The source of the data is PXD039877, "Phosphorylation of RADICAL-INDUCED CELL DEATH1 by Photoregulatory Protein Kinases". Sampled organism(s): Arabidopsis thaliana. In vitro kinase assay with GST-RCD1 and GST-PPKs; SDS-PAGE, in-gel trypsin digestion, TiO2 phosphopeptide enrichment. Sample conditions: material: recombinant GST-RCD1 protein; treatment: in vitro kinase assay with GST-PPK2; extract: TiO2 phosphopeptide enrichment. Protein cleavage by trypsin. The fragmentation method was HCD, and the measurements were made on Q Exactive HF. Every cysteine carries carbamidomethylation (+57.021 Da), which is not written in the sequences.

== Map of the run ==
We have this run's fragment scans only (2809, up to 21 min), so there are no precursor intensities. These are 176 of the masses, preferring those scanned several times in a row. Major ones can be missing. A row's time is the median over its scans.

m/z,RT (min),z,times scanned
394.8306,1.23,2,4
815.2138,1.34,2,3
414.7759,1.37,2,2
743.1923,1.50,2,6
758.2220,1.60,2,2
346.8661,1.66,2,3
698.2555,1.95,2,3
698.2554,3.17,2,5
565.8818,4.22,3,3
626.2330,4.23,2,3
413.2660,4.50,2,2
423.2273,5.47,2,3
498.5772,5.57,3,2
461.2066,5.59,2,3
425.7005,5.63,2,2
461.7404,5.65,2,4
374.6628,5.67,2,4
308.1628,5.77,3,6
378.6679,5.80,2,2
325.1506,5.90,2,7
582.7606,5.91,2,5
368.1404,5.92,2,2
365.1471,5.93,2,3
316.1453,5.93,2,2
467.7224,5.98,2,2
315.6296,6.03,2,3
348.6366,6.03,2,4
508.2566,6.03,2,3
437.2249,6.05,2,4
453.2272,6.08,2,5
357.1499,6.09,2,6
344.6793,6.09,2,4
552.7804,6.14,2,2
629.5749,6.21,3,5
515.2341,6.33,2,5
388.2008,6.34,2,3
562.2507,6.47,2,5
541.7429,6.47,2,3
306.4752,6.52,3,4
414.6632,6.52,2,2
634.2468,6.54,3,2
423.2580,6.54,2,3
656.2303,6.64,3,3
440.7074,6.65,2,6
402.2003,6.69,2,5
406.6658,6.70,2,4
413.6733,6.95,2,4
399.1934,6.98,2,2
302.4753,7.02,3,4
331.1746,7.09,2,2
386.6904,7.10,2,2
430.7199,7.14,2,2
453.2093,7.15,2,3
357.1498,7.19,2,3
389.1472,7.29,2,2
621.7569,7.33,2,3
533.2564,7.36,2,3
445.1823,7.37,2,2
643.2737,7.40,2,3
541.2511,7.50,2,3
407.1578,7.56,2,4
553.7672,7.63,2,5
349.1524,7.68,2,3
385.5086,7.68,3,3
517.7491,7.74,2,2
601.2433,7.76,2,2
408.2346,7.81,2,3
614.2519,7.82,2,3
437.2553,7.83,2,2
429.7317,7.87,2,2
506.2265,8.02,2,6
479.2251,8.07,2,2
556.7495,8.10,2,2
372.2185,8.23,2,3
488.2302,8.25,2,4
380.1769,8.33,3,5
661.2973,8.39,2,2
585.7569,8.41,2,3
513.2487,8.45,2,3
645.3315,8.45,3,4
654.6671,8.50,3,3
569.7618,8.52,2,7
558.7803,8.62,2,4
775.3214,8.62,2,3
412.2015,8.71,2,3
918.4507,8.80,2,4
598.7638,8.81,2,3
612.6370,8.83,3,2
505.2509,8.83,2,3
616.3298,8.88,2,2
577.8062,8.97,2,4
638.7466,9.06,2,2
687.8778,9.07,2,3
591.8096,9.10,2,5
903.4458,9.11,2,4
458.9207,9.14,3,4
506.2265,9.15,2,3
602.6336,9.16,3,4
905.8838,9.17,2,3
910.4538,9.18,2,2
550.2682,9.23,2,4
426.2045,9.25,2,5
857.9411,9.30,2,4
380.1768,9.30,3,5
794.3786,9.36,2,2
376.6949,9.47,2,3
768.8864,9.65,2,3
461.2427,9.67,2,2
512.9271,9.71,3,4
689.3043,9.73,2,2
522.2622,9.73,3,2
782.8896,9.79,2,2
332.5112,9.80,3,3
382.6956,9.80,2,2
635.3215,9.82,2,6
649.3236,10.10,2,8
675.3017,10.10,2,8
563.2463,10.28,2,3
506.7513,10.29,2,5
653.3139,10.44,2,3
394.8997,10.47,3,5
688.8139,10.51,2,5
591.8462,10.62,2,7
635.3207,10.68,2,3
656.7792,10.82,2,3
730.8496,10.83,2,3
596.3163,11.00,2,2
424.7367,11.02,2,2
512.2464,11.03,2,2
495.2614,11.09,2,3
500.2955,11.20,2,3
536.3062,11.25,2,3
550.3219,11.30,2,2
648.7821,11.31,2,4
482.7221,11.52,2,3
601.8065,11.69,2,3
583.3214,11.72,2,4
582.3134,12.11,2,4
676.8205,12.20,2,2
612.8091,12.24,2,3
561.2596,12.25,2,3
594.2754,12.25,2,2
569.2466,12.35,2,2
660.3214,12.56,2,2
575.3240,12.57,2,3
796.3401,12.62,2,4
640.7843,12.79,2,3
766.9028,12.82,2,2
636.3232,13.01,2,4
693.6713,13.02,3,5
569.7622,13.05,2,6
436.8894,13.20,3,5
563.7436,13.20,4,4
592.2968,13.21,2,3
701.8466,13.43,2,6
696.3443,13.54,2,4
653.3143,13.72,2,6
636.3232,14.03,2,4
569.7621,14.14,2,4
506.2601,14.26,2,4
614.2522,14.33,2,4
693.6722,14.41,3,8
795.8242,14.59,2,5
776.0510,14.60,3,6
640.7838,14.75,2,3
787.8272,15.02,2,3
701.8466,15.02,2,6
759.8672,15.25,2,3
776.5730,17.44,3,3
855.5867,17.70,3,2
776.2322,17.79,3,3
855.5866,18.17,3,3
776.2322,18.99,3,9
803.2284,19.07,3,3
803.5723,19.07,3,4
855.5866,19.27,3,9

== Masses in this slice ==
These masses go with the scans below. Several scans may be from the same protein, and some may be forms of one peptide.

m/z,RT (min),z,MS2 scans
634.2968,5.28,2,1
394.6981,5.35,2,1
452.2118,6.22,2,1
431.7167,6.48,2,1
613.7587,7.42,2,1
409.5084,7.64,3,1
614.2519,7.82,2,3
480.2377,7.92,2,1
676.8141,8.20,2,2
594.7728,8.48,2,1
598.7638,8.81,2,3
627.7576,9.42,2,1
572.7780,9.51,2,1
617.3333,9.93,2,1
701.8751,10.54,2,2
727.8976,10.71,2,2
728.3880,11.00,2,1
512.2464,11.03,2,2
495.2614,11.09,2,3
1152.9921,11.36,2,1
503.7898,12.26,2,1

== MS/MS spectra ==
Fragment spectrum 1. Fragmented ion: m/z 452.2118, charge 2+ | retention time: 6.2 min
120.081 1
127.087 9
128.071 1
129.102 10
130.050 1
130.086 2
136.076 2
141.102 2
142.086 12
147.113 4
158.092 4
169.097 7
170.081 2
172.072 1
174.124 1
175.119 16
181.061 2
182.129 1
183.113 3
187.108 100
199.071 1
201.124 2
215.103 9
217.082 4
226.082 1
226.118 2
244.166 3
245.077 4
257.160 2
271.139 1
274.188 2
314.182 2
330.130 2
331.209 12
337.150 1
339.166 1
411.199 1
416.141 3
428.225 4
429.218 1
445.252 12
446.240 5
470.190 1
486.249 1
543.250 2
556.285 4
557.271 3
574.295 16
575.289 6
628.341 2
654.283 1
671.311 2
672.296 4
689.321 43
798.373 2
Shortlist:
1) DVDENGVR, probability 99%
From: Inactive poly [ADP-ribose] polymerase RCD1 (RCD1, Q8RY59)
Interpreted peaks: 187.11 a2, 689.32 y6, 574.30 y5, 175.12 y1, 331.21 y3, 445.25 y4, 215.10 b2, 217.08 int(DE-CO), 245.08 int(DE), 556.29 y5-H2O, 428.23 y4-NH3, 672.30 y6-NH3, 158.09 y1-NH3, 416.14 int(DENG), 557.27 y5-NH3, 314.18 y3-NH3, 671.31 y6-H2O, 257.16 y2-NH3, 330.13 b3, 274.19 y2, 271.14 int(NGV), 172.07 int(NG)

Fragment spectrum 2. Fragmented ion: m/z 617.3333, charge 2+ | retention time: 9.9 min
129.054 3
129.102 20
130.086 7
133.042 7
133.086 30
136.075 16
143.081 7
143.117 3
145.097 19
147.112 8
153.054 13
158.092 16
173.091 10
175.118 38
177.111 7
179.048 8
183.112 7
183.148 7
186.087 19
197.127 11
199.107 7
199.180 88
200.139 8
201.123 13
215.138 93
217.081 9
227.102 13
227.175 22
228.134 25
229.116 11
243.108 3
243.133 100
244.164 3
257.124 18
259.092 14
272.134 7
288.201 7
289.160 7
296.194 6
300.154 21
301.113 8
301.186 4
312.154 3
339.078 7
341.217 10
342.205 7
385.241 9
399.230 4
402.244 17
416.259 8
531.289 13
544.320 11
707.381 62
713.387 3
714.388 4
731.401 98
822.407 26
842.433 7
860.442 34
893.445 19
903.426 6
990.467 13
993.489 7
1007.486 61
Shortlist:
1) LINADYQQLR, probability 99%
From: Inactive poly [ADP-ribose] polymerase RCD1 (RCD1, Q8RY59)
Interpreted peaks: 199.18 a2, 707.38 y5, 1007.49 y8, 175.12 y1, 822.41 y6, 227.18 b2, 893.45 y7, 158.09 y1-NH3, 136.08 imm Y, 990.47 y8-NH3, 544.32 y4, 341.22 b3, 416.26 y3, 301.11 int(NAD), 288.20 y2, 399.23 y3-NH3

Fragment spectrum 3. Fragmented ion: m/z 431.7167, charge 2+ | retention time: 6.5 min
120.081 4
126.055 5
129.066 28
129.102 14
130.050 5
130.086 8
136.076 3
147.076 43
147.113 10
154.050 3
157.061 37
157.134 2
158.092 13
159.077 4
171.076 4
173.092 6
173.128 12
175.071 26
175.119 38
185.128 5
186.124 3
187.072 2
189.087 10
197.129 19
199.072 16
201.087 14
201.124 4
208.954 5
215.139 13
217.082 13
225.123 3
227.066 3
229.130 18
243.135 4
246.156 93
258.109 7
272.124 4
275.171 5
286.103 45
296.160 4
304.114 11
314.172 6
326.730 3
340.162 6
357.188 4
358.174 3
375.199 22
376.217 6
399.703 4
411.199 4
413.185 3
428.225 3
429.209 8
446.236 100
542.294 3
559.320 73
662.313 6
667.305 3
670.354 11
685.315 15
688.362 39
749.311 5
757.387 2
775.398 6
Shortlist:
1) SSEIAEAR, probability 99%
From: Inactive poly [ADP-ribose] polymerase RCD1 (RCD1, Q8RY59)
Interpreted peaks: 446.24 y4, 246.16 y2, 559.32 y5, 286.10 b3-H2O, 147.08 a2, 688.36 y6, 175.12 y1, 157.06 b2-H2O, 175.07 b2, 375.20 y3, 229.13 y2-NH3, 199.07 int(SE-H2O), 201.09 int(AE), 158.09 y1-NH3, 215.14 int(EI-CO), 217.08 int(SE), 670.35 y6-H2O, 304.11 b3, 189.09 int(SE-CO), 429.21 y4-NH3, 775.40 y7, 173.09 int(AE-CO), 314.17 int(EIA), 185.13 int(IA), 272.12 int(AEA), 243.14 int(EI), 296.16 int(EIA-H2O), 357.19 y3-H2O, 225.12 int(EI-H2O), 428.23 y4-H2O, 358.17 y3-NH3, 542.29 y5-NH3, 157.13 int(IA-CO), 757.39 y7-H2O

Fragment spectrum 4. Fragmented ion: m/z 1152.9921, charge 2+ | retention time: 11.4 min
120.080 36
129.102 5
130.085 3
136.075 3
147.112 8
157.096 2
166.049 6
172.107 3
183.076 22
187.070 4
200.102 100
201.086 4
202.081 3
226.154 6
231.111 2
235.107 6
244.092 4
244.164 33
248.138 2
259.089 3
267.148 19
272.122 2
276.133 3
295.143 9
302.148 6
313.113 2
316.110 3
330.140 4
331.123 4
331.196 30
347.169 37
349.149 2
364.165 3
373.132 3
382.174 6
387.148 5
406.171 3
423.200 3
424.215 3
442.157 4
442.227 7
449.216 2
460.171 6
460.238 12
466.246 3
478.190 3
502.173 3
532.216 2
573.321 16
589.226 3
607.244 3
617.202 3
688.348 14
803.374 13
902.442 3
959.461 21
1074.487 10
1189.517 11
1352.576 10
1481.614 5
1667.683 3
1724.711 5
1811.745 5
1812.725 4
Shortlist:
1) AQFFSGGEEYDN(+0.98)GVDDIESPK, probability 99%
From: Inactive poly [ADP-ribose] polymerase RCD1 (RCD1, Q8RY59)
Interpreted peaks: 200.10 b2, 347.17 b3, 120.08 imm F, 244.16 y2, 331.20 y3, 183.08 b2-NH3, 959.46 y9, 267.15 int(FF-CO), 573.32 y5, 688.35 y6, 803.37 y7, 460.24 y4, 1189.52 y11, 1074.49 y10, 1352.58 y12, 295.14 int(FF), 147.11 y1, 442.23 y4-H2O, 226.15 y2-H2O, 235.11 int(FS), 382.17 int(FFS), 1481.61 y13, 129.10 y1-H2O, 1724.71 y16, 387.15 int(DN(+0.98)GV), 1811.75 y17, 187.07 int(GE), 331.12 int(SGGE), 330.14 b3-NH3, 244.09 int(GGE), 364.17 int(FFS-H2O), 172.11 a2, 136.08 imm Y, 276.13 int(QF), 130.09 y1-NH3, 1667.68 y15, 902.44 y8, 316.11 int(GEE), 202.08 int(SGG), 423.20 int(QFF), 259.09 int(EE), 373.13 int(GGEE), 248.14 int(QF-CO), 272.12 int(N(+0.98)GV), 349.15 int(FSGG), 157.10 int(GV)

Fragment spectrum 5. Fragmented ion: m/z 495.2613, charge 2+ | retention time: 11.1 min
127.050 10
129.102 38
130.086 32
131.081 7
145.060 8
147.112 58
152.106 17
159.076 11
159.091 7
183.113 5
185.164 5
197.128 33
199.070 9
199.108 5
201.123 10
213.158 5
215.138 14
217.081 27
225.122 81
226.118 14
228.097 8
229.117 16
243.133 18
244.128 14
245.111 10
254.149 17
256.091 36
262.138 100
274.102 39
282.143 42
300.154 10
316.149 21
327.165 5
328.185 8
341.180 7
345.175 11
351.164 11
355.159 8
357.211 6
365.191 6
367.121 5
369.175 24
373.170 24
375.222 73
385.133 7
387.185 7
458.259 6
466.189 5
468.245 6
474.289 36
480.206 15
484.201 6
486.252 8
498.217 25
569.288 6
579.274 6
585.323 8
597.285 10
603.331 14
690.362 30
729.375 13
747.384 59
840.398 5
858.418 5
Shortlist:
1) (+27.99)-LTGSEVLDK, probability 85%
From: Inactive poly [ADP-ribose] polymerase RCD1 (RCD1, Q8RY59)
Interpreted peaks: 262.14 y2, 225.12 b2-H2O, 375.22 y3, 747.38 y7, 147.11 y1, 282.14 b3-H2O, 274.10 int(GSE), 129.10 y1-H2O, 256.09 int(GSE-H2O), 474.29 y4, 130.09 y1-NH3, 690.36 y6, 217.08 int(SE), 498.22 b5-H2O, 373.17 int(GSEV), 369.18 b4-H2O, 316.15 int(SEV), 243.13 b2, 229.12 int(EV), 603.33 y5, 215.14 a2, 244.13 y2-H2O, 729.38 y7-H2O, 159.08 int(TG), 201.12 int(EV-CO), 597.29 b6-H2O, 245.11 y2-NH3, 127.05 int(GS-H2O), 300.15 b3, 199.07 int(SE-H2O), 486.25 parent-H2O²⁺, 328.19 int(VLD), 585.32 y5-H2O, 145.06 int(GS), 131.08 int(TG-CO), 387.19 b4, 357.21 y3-H2O, 365.19 y7-H2O²⁺, 185.16 int(VL-CO), 213.16 int(VL)

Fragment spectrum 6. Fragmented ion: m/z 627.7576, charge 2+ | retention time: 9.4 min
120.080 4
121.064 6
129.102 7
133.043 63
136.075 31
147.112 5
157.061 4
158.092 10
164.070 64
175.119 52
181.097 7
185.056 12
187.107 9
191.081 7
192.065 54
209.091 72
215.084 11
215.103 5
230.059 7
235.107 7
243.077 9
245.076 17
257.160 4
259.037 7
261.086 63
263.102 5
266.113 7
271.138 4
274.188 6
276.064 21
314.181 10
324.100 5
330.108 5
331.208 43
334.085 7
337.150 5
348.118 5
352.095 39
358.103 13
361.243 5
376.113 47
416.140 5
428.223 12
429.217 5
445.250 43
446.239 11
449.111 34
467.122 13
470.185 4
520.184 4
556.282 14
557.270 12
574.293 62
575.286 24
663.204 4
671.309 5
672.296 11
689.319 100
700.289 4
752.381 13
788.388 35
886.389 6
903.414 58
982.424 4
Compared with scan 1, the neutral mass is about 351.09 Da heavier. Shared peaks include scan 1's y1, y2, y3, y4, y5 and y6.
Shortlist:
1) (+27.99)-YCDVDENGVR, probability 90%
From: Inactive poly [ADP-ribose] polymerase RCD1 (RCD1, Q8RY59)
Interpreted peaks: 689.32 y6, 164.07 a1, 133.04 imm C(cam), 574.29 y5, 903.41 y8, 192.07 b1, 175.12 y1, 445.25 y4, 331.21 y3, 352.10 b2, 788.39 y7, 449.11 b3-H2O, 136.08 imm Y, 276.06 int(CD), 245.08 int(DE), 556.28 y5-H2O, 467.12 b3, 557.27 y5-NH3, 428.22 y4-NH3, 672.30 y6-NH3, 158.09 y1-NH3, 314.18 y3-NH3, 187.11 int(DV-CO), 334.09 b2-H2O, 274.19 y2, 886.39 y8-NH3, 215.10 int(DV), 324.10 a2, 671.31 y6-H2O, 416.14 int(DENG), 271.14 int(NGV), 663.20 b5-H2O, 257.16 y2-NH3

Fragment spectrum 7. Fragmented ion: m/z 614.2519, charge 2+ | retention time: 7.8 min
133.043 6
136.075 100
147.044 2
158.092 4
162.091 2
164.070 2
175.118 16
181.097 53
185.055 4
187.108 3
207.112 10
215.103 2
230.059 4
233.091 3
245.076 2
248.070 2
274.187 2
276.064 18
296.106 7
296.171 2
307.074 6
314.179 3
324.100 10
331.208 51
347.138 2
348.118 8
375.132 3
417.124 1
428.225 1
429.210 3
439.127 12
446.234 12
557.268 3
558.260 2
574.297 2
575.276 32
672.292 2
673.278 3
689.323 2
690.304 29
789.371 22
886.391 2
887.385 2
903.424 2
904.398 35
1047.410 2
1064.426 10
Against scan 6, this peptide measures about 27.01 Da lighter. Shared peaks include scan 6's y1, y2 and y3.
Shortlist:
1) YCDVDEN(+0.98)GVR, probability 99%
From: Inactive poly [ADP-ribose] polymerase RCD1 (RCD1, Q8RY59)
Interpreted peaks: 136.08 imm Y, 331.21 y3, 904.40 y8, 575.28 y5, 690.30 y6, 789.37 y7, 276.06 int(CD), 175.12 y1, 439.13 b3, 446.23 y4, 324.10 b2, 1064.43 y9, 296.11 a2, 133.04 imm C(cam), 158.09 y1-NH3, 557.27 y5-H2O, 429.21 y4-NH3, 314.18 y3-NH3, 187.11 int(DV-CO), 673.28 y6-NH3, 375.13 int(CDV), 1047.41 y9-NH3, 245.08 int(DE), 215.10 int(DV), 886.39 y8-H2O, 274.19 y2, 248.07 int(CD-CO), 672.29 y6-H2O, 417.12 int(DEN(+0.98)G), 428.23 y4-H2O

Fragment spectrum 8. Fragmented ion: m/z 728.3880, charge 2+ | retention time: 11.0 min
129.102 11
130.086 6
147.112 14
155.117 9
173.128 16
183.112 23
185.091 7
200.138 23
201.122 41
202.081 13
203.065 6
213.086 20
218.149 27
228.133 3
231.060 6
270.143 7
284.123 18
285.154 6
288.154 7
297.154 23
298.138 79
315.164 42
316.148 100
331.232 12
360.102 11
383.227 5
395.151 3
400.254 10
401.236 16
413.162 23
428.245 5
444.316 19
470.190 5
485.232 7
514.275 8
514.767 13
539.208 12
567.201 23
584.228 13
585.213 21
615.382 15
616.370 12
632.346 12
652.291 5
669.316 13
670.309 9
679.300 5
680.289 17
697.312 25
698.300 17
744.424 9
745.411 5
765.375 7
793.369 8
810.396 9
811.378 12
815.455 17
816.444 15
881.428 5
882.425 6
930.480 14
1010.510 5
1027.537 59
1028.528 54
Shortlist:
1) LSN(+0.98)LPN(+0.98)AEGNLIAK, probability 45%
2) LSN(+0.98)LPNAEGN(+0.98)LIAK, probability 20%
3) LSNLPN(+0.98)AEGN(+0.98)LIAK, probability 20%
From: Inactive poly [ADP-ribose] polymerase RCD1 (RCD1, Q8RY59), if the peptide is right
Interpreted peaks, assuming the first: 316.15 b3, 298.14 b3-H2O, 1027.54 y10, 201.12 b2, 218.15 y2, 413.16 int(PN(+0.98)AE), 183.11 b2-H2O, 200.14 y2-H2O, 213.09 int(PN(+0.98)), 444.32 y4, 284.12 int(PN(+0.98)A), 815.46 y8, 173.13 a2, 615.38 y6, 930.48 y9, 147.11 y1, 584.23 int(PN(+0.98)AEGN), 331.23 y3, 129.10 y1-H2O, 744.42 y7, 514.28 y10²⁺, 185.09 int(PN(+0.98)-CO), 288.15 a3, 285.15 int(GNL), 203.07 int(SN(+0.98)), 130.09 y1-NH3, 1010.51 y10-NH3, 228.13 int(NL)

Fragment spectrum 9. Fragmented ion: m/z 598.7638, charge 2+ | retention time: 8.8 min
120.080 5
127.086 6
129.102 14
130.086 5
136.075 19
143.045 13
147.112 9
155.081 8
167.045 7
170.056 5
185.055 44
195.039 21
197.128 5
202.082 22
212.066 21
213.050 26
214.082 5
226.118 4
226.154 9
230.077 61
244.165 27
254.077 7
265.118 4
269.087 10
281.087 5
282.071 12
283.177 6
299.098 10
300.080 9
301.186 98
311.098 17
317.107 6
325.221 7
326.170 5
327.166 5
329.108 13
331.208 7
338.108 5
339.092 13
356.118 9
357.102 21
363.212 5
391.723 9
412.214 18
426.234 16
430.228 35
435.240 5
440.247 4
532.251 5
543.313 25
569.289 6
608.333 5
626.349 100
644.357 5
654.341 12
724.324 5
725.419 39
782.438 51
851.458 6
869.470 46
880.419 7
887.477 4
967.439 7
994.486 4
Shortlist:
1) DNSGVT(+79.97)LEGPK, probability 99%
From: Inactive poly [ADP-ribose] polymerase RCD1 (RCD1, Q8RY59)
Interpreted peaks: 626.35 y6-H3PO4, 301.19 y3, 230.08 b2, 782.44 y8-H3PO4, 869.47 y9-H3PO4, 725.42 y7-H3PO4, 430.23 y4, 244.17 y2, 213.05 b2-NH3, 543.31 y5, 202.08 a2, 212.07 b2-H2O, 357.10 b4-NH3, 412.21 y4-H2O, 129.10 y1-H2O, 299.10 b3-H2O, 356.12 b4-H2O, 300.08 b3-NH3, 147.11 y1, 226.15 y2-H2O, 391.72 y8-H3PO4²⁺, 155.08 int(GP), 967.44 y9, 880.42 y8, 127.09 int(GP-CO), 283.18 y3-H2O, 317.11 b3, 435.24 y9-H3PO4²⁺, 338.11 int(GVT(+79.97)), 363.21 y7-H3PO4²⁺, 130.09 y1-NH3, 281.09 int(VT(+79.97)), 724.32 y6

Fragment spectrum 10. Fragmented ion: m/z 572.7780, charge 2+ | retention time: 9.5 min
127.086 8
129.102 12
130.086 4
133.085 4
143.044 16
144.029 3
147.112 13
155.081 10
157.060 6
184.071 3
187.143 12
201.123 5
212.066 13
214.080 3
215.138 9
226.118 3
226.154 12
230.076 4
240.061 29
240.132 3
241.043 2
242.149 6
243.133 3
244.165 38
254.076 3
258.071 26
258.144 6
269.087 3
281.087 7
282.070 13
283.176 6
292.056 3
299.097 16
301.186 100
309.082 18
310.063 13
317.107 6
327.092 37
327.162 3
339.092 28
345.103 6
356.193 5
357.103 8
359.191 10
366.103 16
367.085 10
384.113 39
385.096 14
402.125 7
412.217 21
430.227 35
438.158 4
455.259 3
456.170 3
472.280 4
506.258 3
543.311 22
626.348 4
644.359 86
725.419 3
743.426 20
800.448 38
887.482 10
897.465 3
Compared with scan 9, this peptide measures about 51.97 Da lighter. Recurring here: that scan's y1, y2, y3, y4 and y5.
Shortlist:
1) (+27.99)-DNSGVTLEGPK, probability 90%
From: Inactive poly [ADP-ribose] polymerase RCD1 (RCD1, Q8RY59)
Interpreted peaks: 301.19 y3, 644.36 y6, 384.11 b4-H2O, 800.45 y8, 244.17 y2, 327.09 b3-H2O, 430.23 y4, 240.06 b2-H2O, 258.07 b2, 543.31 y5, 412.22 y4-H2O, 743.43 y7, 385.10 b4-NH3, 147.11 y1, 129.10 y1-H2O, 226.15 y2-H2O, 187.14 int(TL-CO), 155.08 int(GP), 887.48 y9, 215.14 int(TL), 127.09 int(GP-CO), 402.13 b4, 258.14 int(GVT), 317.11 a3, 283.18 y3-H2O, 345.10 b3, 201.12 int(VT), 626.35 y6-H2O, 130.09 y1-NH3, 230.08 a2, 240.13 int(GVT-H2O), 725.42 y7-H2O, 144.03 b1, 243.13 int(LE), 241.04 b2-NH3

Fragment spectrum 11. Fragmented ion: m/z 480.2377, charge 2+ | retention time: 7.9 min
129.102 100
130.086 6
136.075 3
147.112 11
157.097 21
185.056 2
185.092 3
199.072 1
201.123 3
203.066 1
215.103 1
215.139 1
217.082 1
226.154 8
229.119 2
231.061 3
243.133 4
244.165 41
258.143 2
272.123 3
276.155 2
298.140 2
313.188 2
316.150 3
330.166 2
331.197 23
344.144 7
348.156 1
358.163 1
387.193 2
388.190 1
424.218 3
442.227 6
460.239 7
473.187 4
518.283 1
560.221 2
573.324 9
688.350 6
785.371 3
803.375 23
Compared with scan 4, this peptide measures about 1345.51 Da lighter. Recurring here: that scan's y1, y2, y3, y4, y5, y6 and y7.
Shortlist:
1) GVDDIESPK, probability 99%
From: Inactive poly [ADP-ribose] polymerase RCD1 (RCD1, Q8RY59)
Interpreted peaks: 129.10 a2, 244.17 y2, 331.20 y3, 803.38 y7, 157.10 b2, 147.11 y1, 573.32 y5, 226.15 y2-H2O, 460.24 y4, 344.14 int(DDI), 688.35 y6, 442.23 y4-H2O, 130.09 y1-NH3, 473.19 int(DDIE), 243.13 int(IE), 231.06 int(DD), 185.09 int(SP), 785.37 y7-H2O, 201.12 int(DI-CO), 272.12 b3, 313.19 y3-H2O, 229.12 int(DI), 330.17 int(IES), 217.08 int(ES), 215.10 int(VD), 358.16 int(DIE), 199.07 int(ES-H2O), 215.14 int(IE-CO), 203.07 int(DD-CO)

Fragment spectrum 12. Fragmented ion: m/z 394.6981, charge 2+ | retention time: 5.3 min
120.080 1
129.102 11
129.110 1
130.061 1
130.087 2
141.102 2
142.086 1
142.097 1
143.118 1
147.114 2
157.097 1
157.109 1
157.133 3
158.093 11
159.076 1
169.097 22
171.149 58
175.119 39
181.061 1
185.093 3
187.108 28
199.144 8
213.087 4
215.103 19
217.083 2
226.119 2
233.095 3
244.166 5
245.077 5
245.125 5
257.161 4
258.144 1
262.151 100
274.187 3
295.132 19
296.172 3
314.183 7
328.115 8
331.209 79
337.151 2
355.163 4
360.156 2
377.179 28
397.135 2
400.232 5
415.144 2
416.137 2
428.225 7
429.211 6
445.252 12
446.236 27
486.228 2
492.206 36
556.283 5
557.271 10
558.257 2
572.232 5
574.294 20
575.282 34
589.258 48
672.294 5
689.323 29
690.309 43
Relative to scan 1, this peptide measures about 115.03 Da lighter. Recurring here: scan 1's y1, y2, y3, y4, y5 and y6. Shifted by that mass: scan 1's b3 to 215.10 (b2 here).
Shortlist:
1) VDENGVR, probability 99%
From: Inactive poly [ADP-ribose] polymerase RCD1 (RCD1, Q8RY59)
Interpreted peaks: 331.21 y3, 175.12 y1, 689.32 y6, 187.11 a2, 574.29 y5, 215.10 b2, 445.25 y4, 158.09 y1-NH3, 557.27 y5-NH3, 314.18 y3-NH3, 428.23 y4-NH3, 672.29 y6-NH3, 556.28 y5-H2O, 257.16 y2-NH3, 274.19 y2, 157.11 y1-H2O

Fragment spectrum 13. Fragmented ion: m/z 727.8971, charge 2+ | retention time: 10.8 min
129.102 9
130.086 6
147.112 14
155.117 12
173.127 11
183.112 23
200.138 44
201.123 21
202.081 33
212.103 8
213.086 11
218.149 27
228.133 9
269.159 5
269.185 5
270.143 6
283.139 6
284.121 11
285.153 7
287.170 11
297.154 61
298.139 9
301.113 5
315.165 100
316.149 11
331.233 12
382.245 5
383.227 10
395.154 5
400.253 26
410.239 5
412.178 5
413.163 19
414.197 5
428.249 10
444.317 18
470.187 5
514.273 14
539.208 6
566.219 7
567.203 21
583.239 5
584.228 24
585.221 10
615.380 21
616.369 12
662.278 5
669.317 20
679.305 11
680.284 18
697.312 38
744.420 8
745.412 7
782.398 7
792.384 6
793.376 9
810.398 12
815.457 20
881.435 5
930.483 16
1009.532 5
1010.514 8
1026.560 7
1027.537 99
Shortlist:
1) LSNLPN(+0.98)AEGNLIAK, probability 95%
From: Inactive poly [ADP-ribose] polymerase RCD1 (RCD1, Q8RY59)
Interpreted peaks: 315.17 b3, 1027.54 y10, 297.15 b3-H2O, 200.14 y2-H2O, 202.08 int(SN), 218.15 y2, 400.25 a4, 584.23 int(PN(+0.98)AEGN), 183.11 b2-H2O, 201.12 b2, 615.38 y6, 815.46 y8, 413.16 int(PN(+0.98)AE), 444.32 y4, 930.48 y9, 514.27 y10²⁺, 147.11 y1, 331.23 y3, 287.17 a3, 284.12 int(PN(+0.98)A), 173.13 a2, 213.09 int(PN(+0.98)), 428.25 b4, 298.14 b3-NH3, 228.13 int(NL), 129.10 y1-H2O, 1010.51 y10-NH3, 744.42 y7, 285.15 int(GNL), 130.09 y1-NH3, 414.20 int(EGNL), 1009.53 y10-H2O, 470.19 int(PN(+0.98)AEG), 410.24 b4-H2O, 301.11 int(EGN)

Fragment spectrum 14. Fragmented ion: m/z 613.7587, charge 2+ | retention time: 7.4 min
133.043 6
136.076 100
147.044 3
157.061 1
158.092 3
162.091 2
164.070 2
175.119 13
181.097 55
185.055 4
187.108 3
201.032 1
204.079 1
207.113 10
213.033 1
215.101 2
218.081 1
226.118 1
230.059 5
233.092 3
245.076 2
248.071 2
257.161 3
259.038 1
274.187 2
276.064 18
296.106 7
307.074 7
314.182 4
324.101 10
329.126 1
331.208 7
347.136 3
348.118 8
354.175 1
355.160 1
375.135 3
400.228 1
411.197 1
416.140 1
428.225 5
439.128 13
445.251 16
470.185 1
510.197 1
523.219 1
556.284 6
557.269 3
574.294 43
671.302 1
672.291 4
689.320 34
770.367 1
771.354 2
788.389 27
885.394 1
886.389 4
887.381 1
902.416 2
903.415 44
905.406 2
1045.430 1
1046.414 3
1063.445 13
Relative to scan 7, this peptide measures about 0.99 Da lighter. Recurring here: that scan's b2, b3, y1, y2 and y3. Shifted by that mass: that scan's y4 to 445.25, y5 to 574.29, y6 to 689.32, y7 to 788.39, y8 to 903.42.
Shortlist:
1) YCDVDENGVR, probability 99%
From: Inactive poly [ADP-ribose] polymerase RCD1 (RCD1, Q8RY59)
Interpreted peaks: 136.08 imm Y, 903.42 y8, 574.29 y5, 689.32 y6, 788.39 y7, 276.06 int(CD), 445.25 y4, 1063.45 y9, 439.13 b3, 175.12 y1, 324.10 b2, 331.21 y3, 296.11 a2, 133.04 imm C(cam), 556.28 y5-H2O, 428.23 y4-NH3, 672.29 y6-NH3, 886.39 y8-NH3, 314.18 y3-NH3, 557.27 y5-NH3, 187.11 int(DV-CO), 257.16 y2-NH3, 158.09 y1-NH3, 375.14 int(CDV), 1046.41 y9-NH3, 248.07 int(CD-CO), 245.08 int(DE), 215.10 int(DV), 274.19 y2, 416.14 int(DENG), 1045.43 y9-H2O, 523.22 y9-H2O²⁺

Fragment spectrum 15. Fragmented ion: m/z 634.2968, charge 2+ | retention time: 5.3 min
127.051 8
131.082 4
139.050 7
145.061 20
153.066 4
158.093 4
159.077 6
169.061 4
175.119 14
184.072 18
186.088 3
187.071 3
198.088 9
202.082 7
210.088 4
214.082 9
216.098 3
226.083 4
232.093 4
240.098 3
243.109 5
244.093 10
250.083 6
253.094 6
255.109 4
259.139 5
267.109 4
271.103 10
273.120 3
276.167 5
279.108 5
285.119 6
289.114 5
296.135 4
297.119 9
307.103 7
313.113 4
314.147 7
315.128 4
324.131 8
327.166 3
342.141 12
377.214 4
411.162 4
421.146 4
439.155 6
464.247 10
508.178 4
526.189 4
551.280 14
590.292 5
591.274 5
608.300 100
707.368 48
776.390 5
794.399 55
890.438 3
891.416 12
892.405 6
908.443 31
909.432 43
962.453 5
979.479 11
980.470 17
Shortlist:
1) GSGSANSVGSSTTR, probability 99%
From: Inactive poly [ADP-ribose] polymerase RCD1 (RCD1, Q8RY59)
Interpreted peaks: 608.30 y6, 794.40 y8, 707.37 y7, 908.44 y9, 145.06 b2, 184.07 b3-H2O, 175.12 y1, 551.28 y5, 342.14 b5-H2O, 891.42 y9-NH3, 979.48 y10, 464.25 y4, 271.10 b4-H2O, 198.09 int(GSA-H2O), 214.08 int(SGS-H2O), 127.05 b2-H2O, 202.08 b3, 159.08 int(SA), 590.29 y6-H2O, 962.45 y10-NH3, 289.11 b4, 259.14 y2-NH3, 776.39 y8-H2O, 276.17 y2, 591.27 y6-NH3, 377.21 y3, 232.09 int(SGS), 131.08 int(SA-CO), 158.09 y1-NH3, 255.11 int(SAN-H2O), 273.12 int(SAN), 186.09 int(AN), 890.44 y9-H2O, 216.10 int(GSA)

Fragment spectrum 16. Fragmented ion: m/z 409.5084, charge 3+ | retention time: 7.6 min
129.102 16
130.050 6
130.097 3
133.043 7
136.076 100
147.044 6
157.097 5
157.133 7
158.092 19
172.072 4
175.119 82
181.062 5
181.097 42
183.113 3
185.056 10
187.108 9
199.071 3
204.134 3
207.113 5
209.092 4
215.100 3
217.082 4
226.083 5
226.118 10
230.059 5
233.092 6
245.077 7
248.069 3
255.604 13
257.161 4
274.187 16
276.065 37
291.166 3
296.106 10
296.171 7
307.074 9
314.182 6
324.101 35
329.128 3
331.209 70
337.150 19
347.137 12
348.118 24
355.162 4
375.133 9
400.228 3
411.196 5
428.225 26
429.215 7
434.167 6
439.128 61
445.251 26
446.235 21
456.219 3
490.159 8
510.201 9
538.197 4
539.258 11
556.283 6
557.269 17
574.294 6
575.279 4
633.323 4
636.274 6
The same neutral mass as scan 14, at another charge and at about the same time. Shared peaks include scan 14's b2, b3, y1, y2, y3, y4 and y5.
Shortlist:
1) YCDVDENGVR, probability 99%
From: Inactive poly [ADP-ribose] polymerase RCD1 (RCD1, Q8RY59)
Interpreted peaks: 136.08 imm Y, 175.12 y1, 331.21 y3, 439.13 b3, 276.07 int(CD), 324.10 b2, 445.25 y4, 428.23 y4-NH3, 158.09 y1-NH3, 557.27 y5-NH3, 129.10 int(GV-CO), 274.19 y2, 296.11 a2, 375.13 int(CDV), 510.20 a4, 490.16 int(CDVD), 133.04 imm C(cam), 245.08 int(DE), 314.18 y3-NH3, 574.29 y5, 556.28 y5-H2O, 157.10 int(GV), 538.20 b4, 257.16 y2-NH3, 172.07 int(NG), 217.08 int(DE-CO), 248.07 int(CD-CO)

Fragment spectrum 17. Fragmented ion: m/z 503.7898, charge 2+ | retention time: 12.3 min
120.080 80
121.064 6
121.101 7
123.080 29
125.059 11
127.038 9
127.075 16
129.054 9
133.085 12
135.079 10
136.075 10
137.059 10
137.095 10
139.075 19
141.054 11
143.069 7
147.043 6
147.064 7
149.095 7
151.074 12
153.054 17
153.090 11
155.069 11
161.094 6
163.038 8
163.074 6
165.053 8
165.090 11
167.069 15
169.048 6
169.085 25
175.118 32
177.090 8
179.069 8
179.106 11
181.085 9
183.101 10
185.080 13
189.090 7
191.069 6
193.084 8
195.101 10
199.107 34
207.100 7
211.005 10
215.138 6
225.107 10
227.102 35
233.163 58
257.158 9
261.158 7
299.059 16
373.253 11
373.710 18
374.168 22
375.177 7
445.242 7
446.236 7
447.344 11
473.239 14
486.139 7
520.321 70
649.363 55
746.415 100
Shortlist:
1) IFPEFVVR, probability 98%
From: Inactive poly [ADP-ribose] polymerase RCD1 (RCD1, Q8RY59)
Interpreted peaks: 746.42 y6, 120.08 imm F, 520.32 y4, 233.16 a2, 649.36 y5, 227.10 int(PE), 199.11 int(PE-CO), 175.12 y1, 374.17 int(FPE), 373.71 y6²⁺, 473.24 int(PEFV), 373.25 y3, 257.16 y2-NH3, 261.16 b2

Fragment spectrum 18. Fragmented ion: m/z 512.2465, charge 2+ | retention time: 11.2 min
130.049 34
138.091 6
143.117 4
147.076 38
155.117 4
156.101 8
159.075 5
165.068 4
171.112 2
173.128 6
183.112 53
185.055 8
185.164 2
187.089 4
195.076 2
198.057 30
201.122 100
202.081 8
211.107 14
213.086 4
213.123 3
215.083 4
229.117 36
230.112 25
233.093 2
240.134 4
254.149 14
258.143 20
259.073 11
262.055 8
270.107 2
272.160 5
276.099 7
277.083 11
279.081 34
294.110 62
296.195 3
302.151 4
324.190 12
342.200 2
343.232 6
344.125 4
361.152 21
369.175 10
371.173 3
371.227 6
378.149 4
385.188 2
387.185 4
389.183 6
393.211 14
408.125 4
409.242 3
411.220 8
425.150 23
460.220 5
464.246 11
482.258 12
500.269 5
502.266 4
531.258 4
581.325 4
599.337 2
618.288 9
Shortlist:
1) EVLSAVMM(+15.99)Q, probability 99%
From: Inactive poly [ADP-ribose] polymerase RCD1 (RCD1, Q8RY59)
Interpreted peaks: 201.12 a2, 294.11 y2, 147.08 y1, 229.12 b2, 130.05 y1-NH3, 279.08 int(MM(+15.99)), 230.11 y2-CH4SO, 425.15 y3, 361.15 y3-CH4SO, 258.14 int(SAV), 211.11 b2-H2O, 254.15 int(LSA-H2O), 482.26 b5-H2O, 324.19 b3-H2O, 277.08 y2-NH3, 618.29 y6-CH4SO, 411.22 b4-H2O, 276.10 y2-H2O, 389.18 int(SAVM), 371.23 int(VLSA), 272.16 int(LSA), 159.08 int(SA), 460.22 y4-CH4SO, 500.27 b5, 378.15 int(VMM(+15.99)), 581.33 b6-H2O, 408.13 y3-NH3, 531.26 y5-CH4SO, 143.12 int(AV-CO), 302.15 int(AVM), 240.13 int(SAV-H2O), 171.11 int(AV), 599.34 b6, 342.20 b3

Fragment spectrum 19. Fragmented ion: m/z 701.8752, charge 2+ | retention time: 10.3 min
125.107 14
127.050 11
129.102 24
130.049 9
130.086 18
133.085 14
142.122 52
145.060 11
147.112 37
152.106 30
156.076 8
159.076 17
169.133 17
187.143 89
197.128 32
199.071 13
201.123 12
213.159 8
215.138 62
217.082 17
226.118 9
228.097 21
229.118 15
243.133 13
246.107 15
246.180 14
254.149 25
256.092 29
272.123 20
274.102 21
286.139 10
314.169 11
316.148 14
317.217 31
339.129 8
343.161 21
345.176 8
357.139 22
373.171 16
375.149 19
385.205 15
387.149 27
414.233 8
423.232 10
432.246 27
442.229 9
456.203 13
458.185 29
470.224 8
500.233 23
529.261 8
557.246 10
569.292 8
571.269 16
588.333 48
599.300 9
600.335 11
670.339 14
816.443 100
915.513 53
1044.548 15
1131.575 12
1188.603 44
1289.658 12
Shortlist:
1) LTGSEVLDK(+27.99)DAVK, probability 90%
From: Inactive poly [ADP-ribose] polymerase RCD1 (RCD1, Q8RY59)
Interpreted peaks: 816.44 y7, 187.14 a2, 215.14 b2, 915.51 y8, 588.33 y5, 1188.60 y11, 147.11 y1, 197.13 b2-H2O, 317.22 y3, 458.19 int(DK(+27.99)DA), 256.09 int(GSE-H2O), 387.15 int(DK(+27.99)D), 432.25 y4, 254.15 b3-H2O, 129.10 y1-H2O, 500.23 int(LDK(+27.99)D), 274.10 int(GSE), 228.10 int(TGS-H2O), 343.16 int(K(+27.99)DA), 272.12 int(DK(+27.99)), 375.15 int(TGSE), 130.09 y1-NH3, 159.08 int(TG), 217.08 int(SE), 373.17 int(GSEV), 246.11 int(TGS), 385.21 int(LDK(+27.99)), 1044.55 y9, 229.12 int(EV), 246.18 y2, 316.15 int(SEV), 199.07 int(SE-H2O), 201.12 int(EV-CO), 1289.66 y12, 1131.58 y10, 145.06 int(GS), 127.05 int(GS-H2O), 286.14 int(DAV), 442.23 int(K(+27.99)DAV), 470.22 b5-H2O, 414.23 y4-H2O, 569.29 b6-H2O, 213.16 int(VL)

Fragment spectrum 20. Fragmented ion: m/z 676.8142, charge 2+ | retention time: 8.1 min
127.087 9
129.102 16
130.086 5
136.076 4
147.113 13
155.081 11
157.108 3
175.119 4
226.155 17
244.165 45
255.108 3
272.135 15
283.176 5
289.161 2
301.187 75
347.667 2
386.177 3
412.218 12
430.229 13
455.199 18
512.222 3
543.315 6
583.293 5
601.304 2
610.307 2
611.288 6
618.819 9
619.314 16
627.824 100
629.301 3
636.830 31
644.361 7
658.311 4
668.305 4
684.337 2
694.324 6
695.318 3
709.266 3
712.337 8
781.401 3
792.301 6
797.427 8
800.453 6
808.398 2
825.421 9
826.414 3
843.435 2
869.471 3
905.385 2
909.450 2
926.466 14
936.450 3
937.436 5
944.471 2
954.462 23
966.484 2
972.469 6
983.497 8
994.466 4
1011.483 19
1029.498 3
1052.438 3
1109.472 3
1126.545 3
Compared with scan 9, this peptide measures about 156.10 Da heavier. Shared peaks include scan 9's y1, y2, y3, y4 and y5. Moved by the same mass: that scan's b2 to 386.18 (b3 here).
Shortlist:
1) RDNS(+79.97)GVTLEGPK, probability 99%
From: Inactive poly [ADP-ribose] polymerase RCD1 (RCD1, Q8RY59)
Interpreted peaks: 627.82 parent-H3PO4²⁺, 301.19 y3, 244.17 y2, 954.46 b9-H3PO4, 1011.48 b10-H3PO4, 455.20 b4-H3PO4, 226.16 y2-H2O, 129.10 y1-H2O, 272.14 b2, 147.11 y1, 430.23 y4, 412.22 y4-H2O, 155.08 int(GP), 127.09 int(GP-CO), 825.42 b8-H3PO4, 712.34 b7-H3PO4, 644.36 y6, 800.45 y8, 792.30 b7-H2O, 611.29 b6-H3PO4, 543.32 y5, 130.09 y1-NH3, 283.18 y3-H2O, 668.31 parent-NH3²⁺, 1052.44 b9, 386.18 b3, 512.22 b5-H3PO4, 709.27 b6, 255.11 b2-NH3, 869.47 y9-H3PO4, 905.39 b8-H2O

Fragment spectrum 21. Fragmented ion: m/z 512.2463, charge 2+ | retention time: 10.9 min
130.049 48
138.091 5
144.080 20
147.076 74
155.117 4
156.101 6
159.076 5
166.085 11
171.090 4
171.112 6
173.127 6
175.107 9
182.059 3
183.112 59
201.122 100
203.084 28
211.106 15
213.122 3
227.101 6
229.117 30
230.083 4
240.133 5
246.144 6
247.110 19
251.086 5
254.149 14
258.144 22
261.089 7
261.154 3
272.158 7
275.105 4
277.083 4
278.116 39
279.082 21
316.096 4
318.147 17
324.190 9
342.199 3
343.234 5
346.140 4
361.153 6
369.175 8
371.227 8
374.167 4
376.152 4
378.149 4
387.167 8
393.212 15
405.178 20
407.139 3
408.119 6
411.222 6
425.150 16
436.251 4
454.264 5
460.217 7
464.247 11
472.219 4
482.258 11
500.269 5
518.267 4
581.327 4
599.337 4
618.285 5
The same precursor as scan 18 and at about the same time. A modification may sit on another residue here, which would move the fragments between the two sites. The peaks in common include scan 18's b2, b3, b5, b6, y1 and y3.
Shortlist:
1) EVLSAVM(+15.99)MQ, probability 99%
From: Inactive poly [ADP-ribose] polymerase RCD1 (RCD1, Q8RY59)
Interpreted peaks: 201.12 a2, 147.08 y1, 130.05 y1-NH3, 278.12 y2, 229.12 b2, 258.14 int(SAV), 279.08 int(M(+15.99)M), 405.18 int(SAVM(+15.99)), 247.11 int(VM(+15.99)), 318.15 int(AVM(+15.99)), 425.15 y3, 211.11 b2-H2O, 254.15 int(LSA-H2O), 482.26 b5-H2O, 324.19 b3-H2O, 371.23 int(VLSA), 261.09 y2-NH3, 272.16 int(LSA), 460.22 y4-CH4SO, 361.15 y3-CH4SO, 411.22 b4-H2O, 171.11 int(AV), 408.12 y3-NH3, 251.09 int(M(+15.99)M-CO), 500.27 b5, 240.13 int(SAV-H2O), 618.29 y6-CH4SO, 159.08 int(SA), 581.33 b6-H2O, 378.15 int(VM(+15.99)M), 599.34 b6, 342.20 b3, 407.14 y3-H2O

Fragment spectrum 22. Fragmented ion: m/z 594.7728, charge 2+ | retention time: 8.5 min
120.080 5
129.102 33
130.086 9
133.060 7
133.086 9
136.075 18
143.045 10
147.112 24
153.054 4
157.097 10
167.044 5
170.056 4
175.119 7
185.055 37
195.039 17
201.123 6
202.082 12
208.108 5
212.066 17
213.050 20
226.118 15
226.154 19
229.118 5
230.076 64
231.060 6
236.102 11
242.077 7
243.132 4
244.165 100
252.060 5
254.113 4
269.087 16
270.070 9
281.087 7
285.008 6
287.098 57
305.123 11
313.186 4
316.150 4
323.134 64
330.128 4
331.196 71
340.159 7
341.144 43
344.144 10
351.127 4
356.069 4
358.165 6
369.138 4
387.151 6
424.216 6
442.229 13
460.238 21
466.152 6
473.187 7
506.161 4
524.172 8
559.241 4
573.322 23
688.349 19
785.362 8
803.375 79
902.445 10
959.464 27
Relative to scan 11, this peptide measures about 229.07 Da heavier. Shared peaks include that scan's y1, y2, y3, y4, y5, y6 and y7.
Shortlist:
1) DNGVDDIESPK, probability 99%
From: Inactive poly [ADP-ribose] polymerase RCD1 (RCD1, Q8RY59)
Interpreted peaks: 244.17 y2, 803.38 y7, 331.20 y3, 230.08 b2, 287.10 b3, 129.10 y1-H2O, 959.46 y9, 147.11 y1, 573.32 y5, 460.24 y4, 213.05 b2-NH3, 226.15 y2-H2O, 688.35 y6, 212.07 b2-H2O, 269.09 b3-H2O, 442.23 y4-H2O, 202.08 a2, 902.45 y8, 344.14 int(DDI), 157.10 int(GV), 130.09 y1-NH3, 270.07 b3-NH3, 785.36 y7-H2O, 473.19 int(DDIE), 201.12 int(DI-CO), 231.06 int(DD), 387.15 int(GVDD), 229.12 int(DI), 369.14 b4-NH3, 243.13 int(IE), 313.19 y3-H2O, 330.13 int(VDD)

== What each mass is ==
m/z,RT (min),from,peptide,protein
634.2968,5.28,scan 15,GSGSANSVGSSTTR,RCD1
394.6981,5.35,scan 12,VDENGVR,RCD1
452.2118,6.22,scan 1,DVDENGVR,RCD1
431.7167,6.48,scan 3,SSEIAEAR,RCD1
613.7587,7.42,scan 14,YCDVDENGVR,RCD1
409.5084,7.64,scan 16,YCDVDENGVR,RCD1
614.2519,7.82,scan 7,YCDVDEN(+0.98)GVR,RCD1
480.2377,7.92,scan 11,GVDDIESPK,RCD1
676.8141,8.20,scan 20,RDNS(+79.97)GVTLEGPK,RCD1
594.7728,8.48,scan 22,DNGVDDIESPK,RCD1
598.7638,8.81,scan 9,DNSGVT(+79.97)LEGPK,RCD1
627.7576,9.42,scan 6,(+27.99)-YCDVDENGVR,RCD1
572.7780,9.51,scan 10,(+27.99)-DNSGVTLEGPK,RCD1
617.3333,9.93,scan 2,LINADYQQLR,RCD1
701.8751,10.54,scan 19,LTGSEVLDK(+27.99)DAVK,RCD1
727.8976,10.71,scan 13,LSNLPN(+0.98)AEGNLIAK,RCD1
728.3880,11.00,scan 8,LSN(+0.98)LPN(+0.98)AEGNLIAK (only a guess),"RCD1, if the peptide is right"
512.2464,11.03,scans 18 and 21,EVLSAVMM(+15.99)Q,RCD1
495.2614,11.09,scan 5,(+27.99)-LTGSEVLDK,RCD1
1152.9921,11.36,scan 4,AQFFSGGEEYDN(+0.98)GVDDIESPK,RCD1
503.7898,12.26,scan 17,IFPEFVVR,RCD1

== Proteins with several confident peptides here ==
- Scans 1, 2, 3, 4, 5, 6, 7, 9, 10, 11, 12, 13, 14, 15, 16, 17, 18, 19, 20, 21 and 22: 16 peptides of Inactive poly [ADP-ribose] polymerase RCD1 (RCD1, Q8RY59). These scans cover residues 267-279, 301-308, 338-346, 378-387, 407-427, 440-447, 450-475, 489-502 and 528-537 of its 589 residues. Scan 8 may belong here too.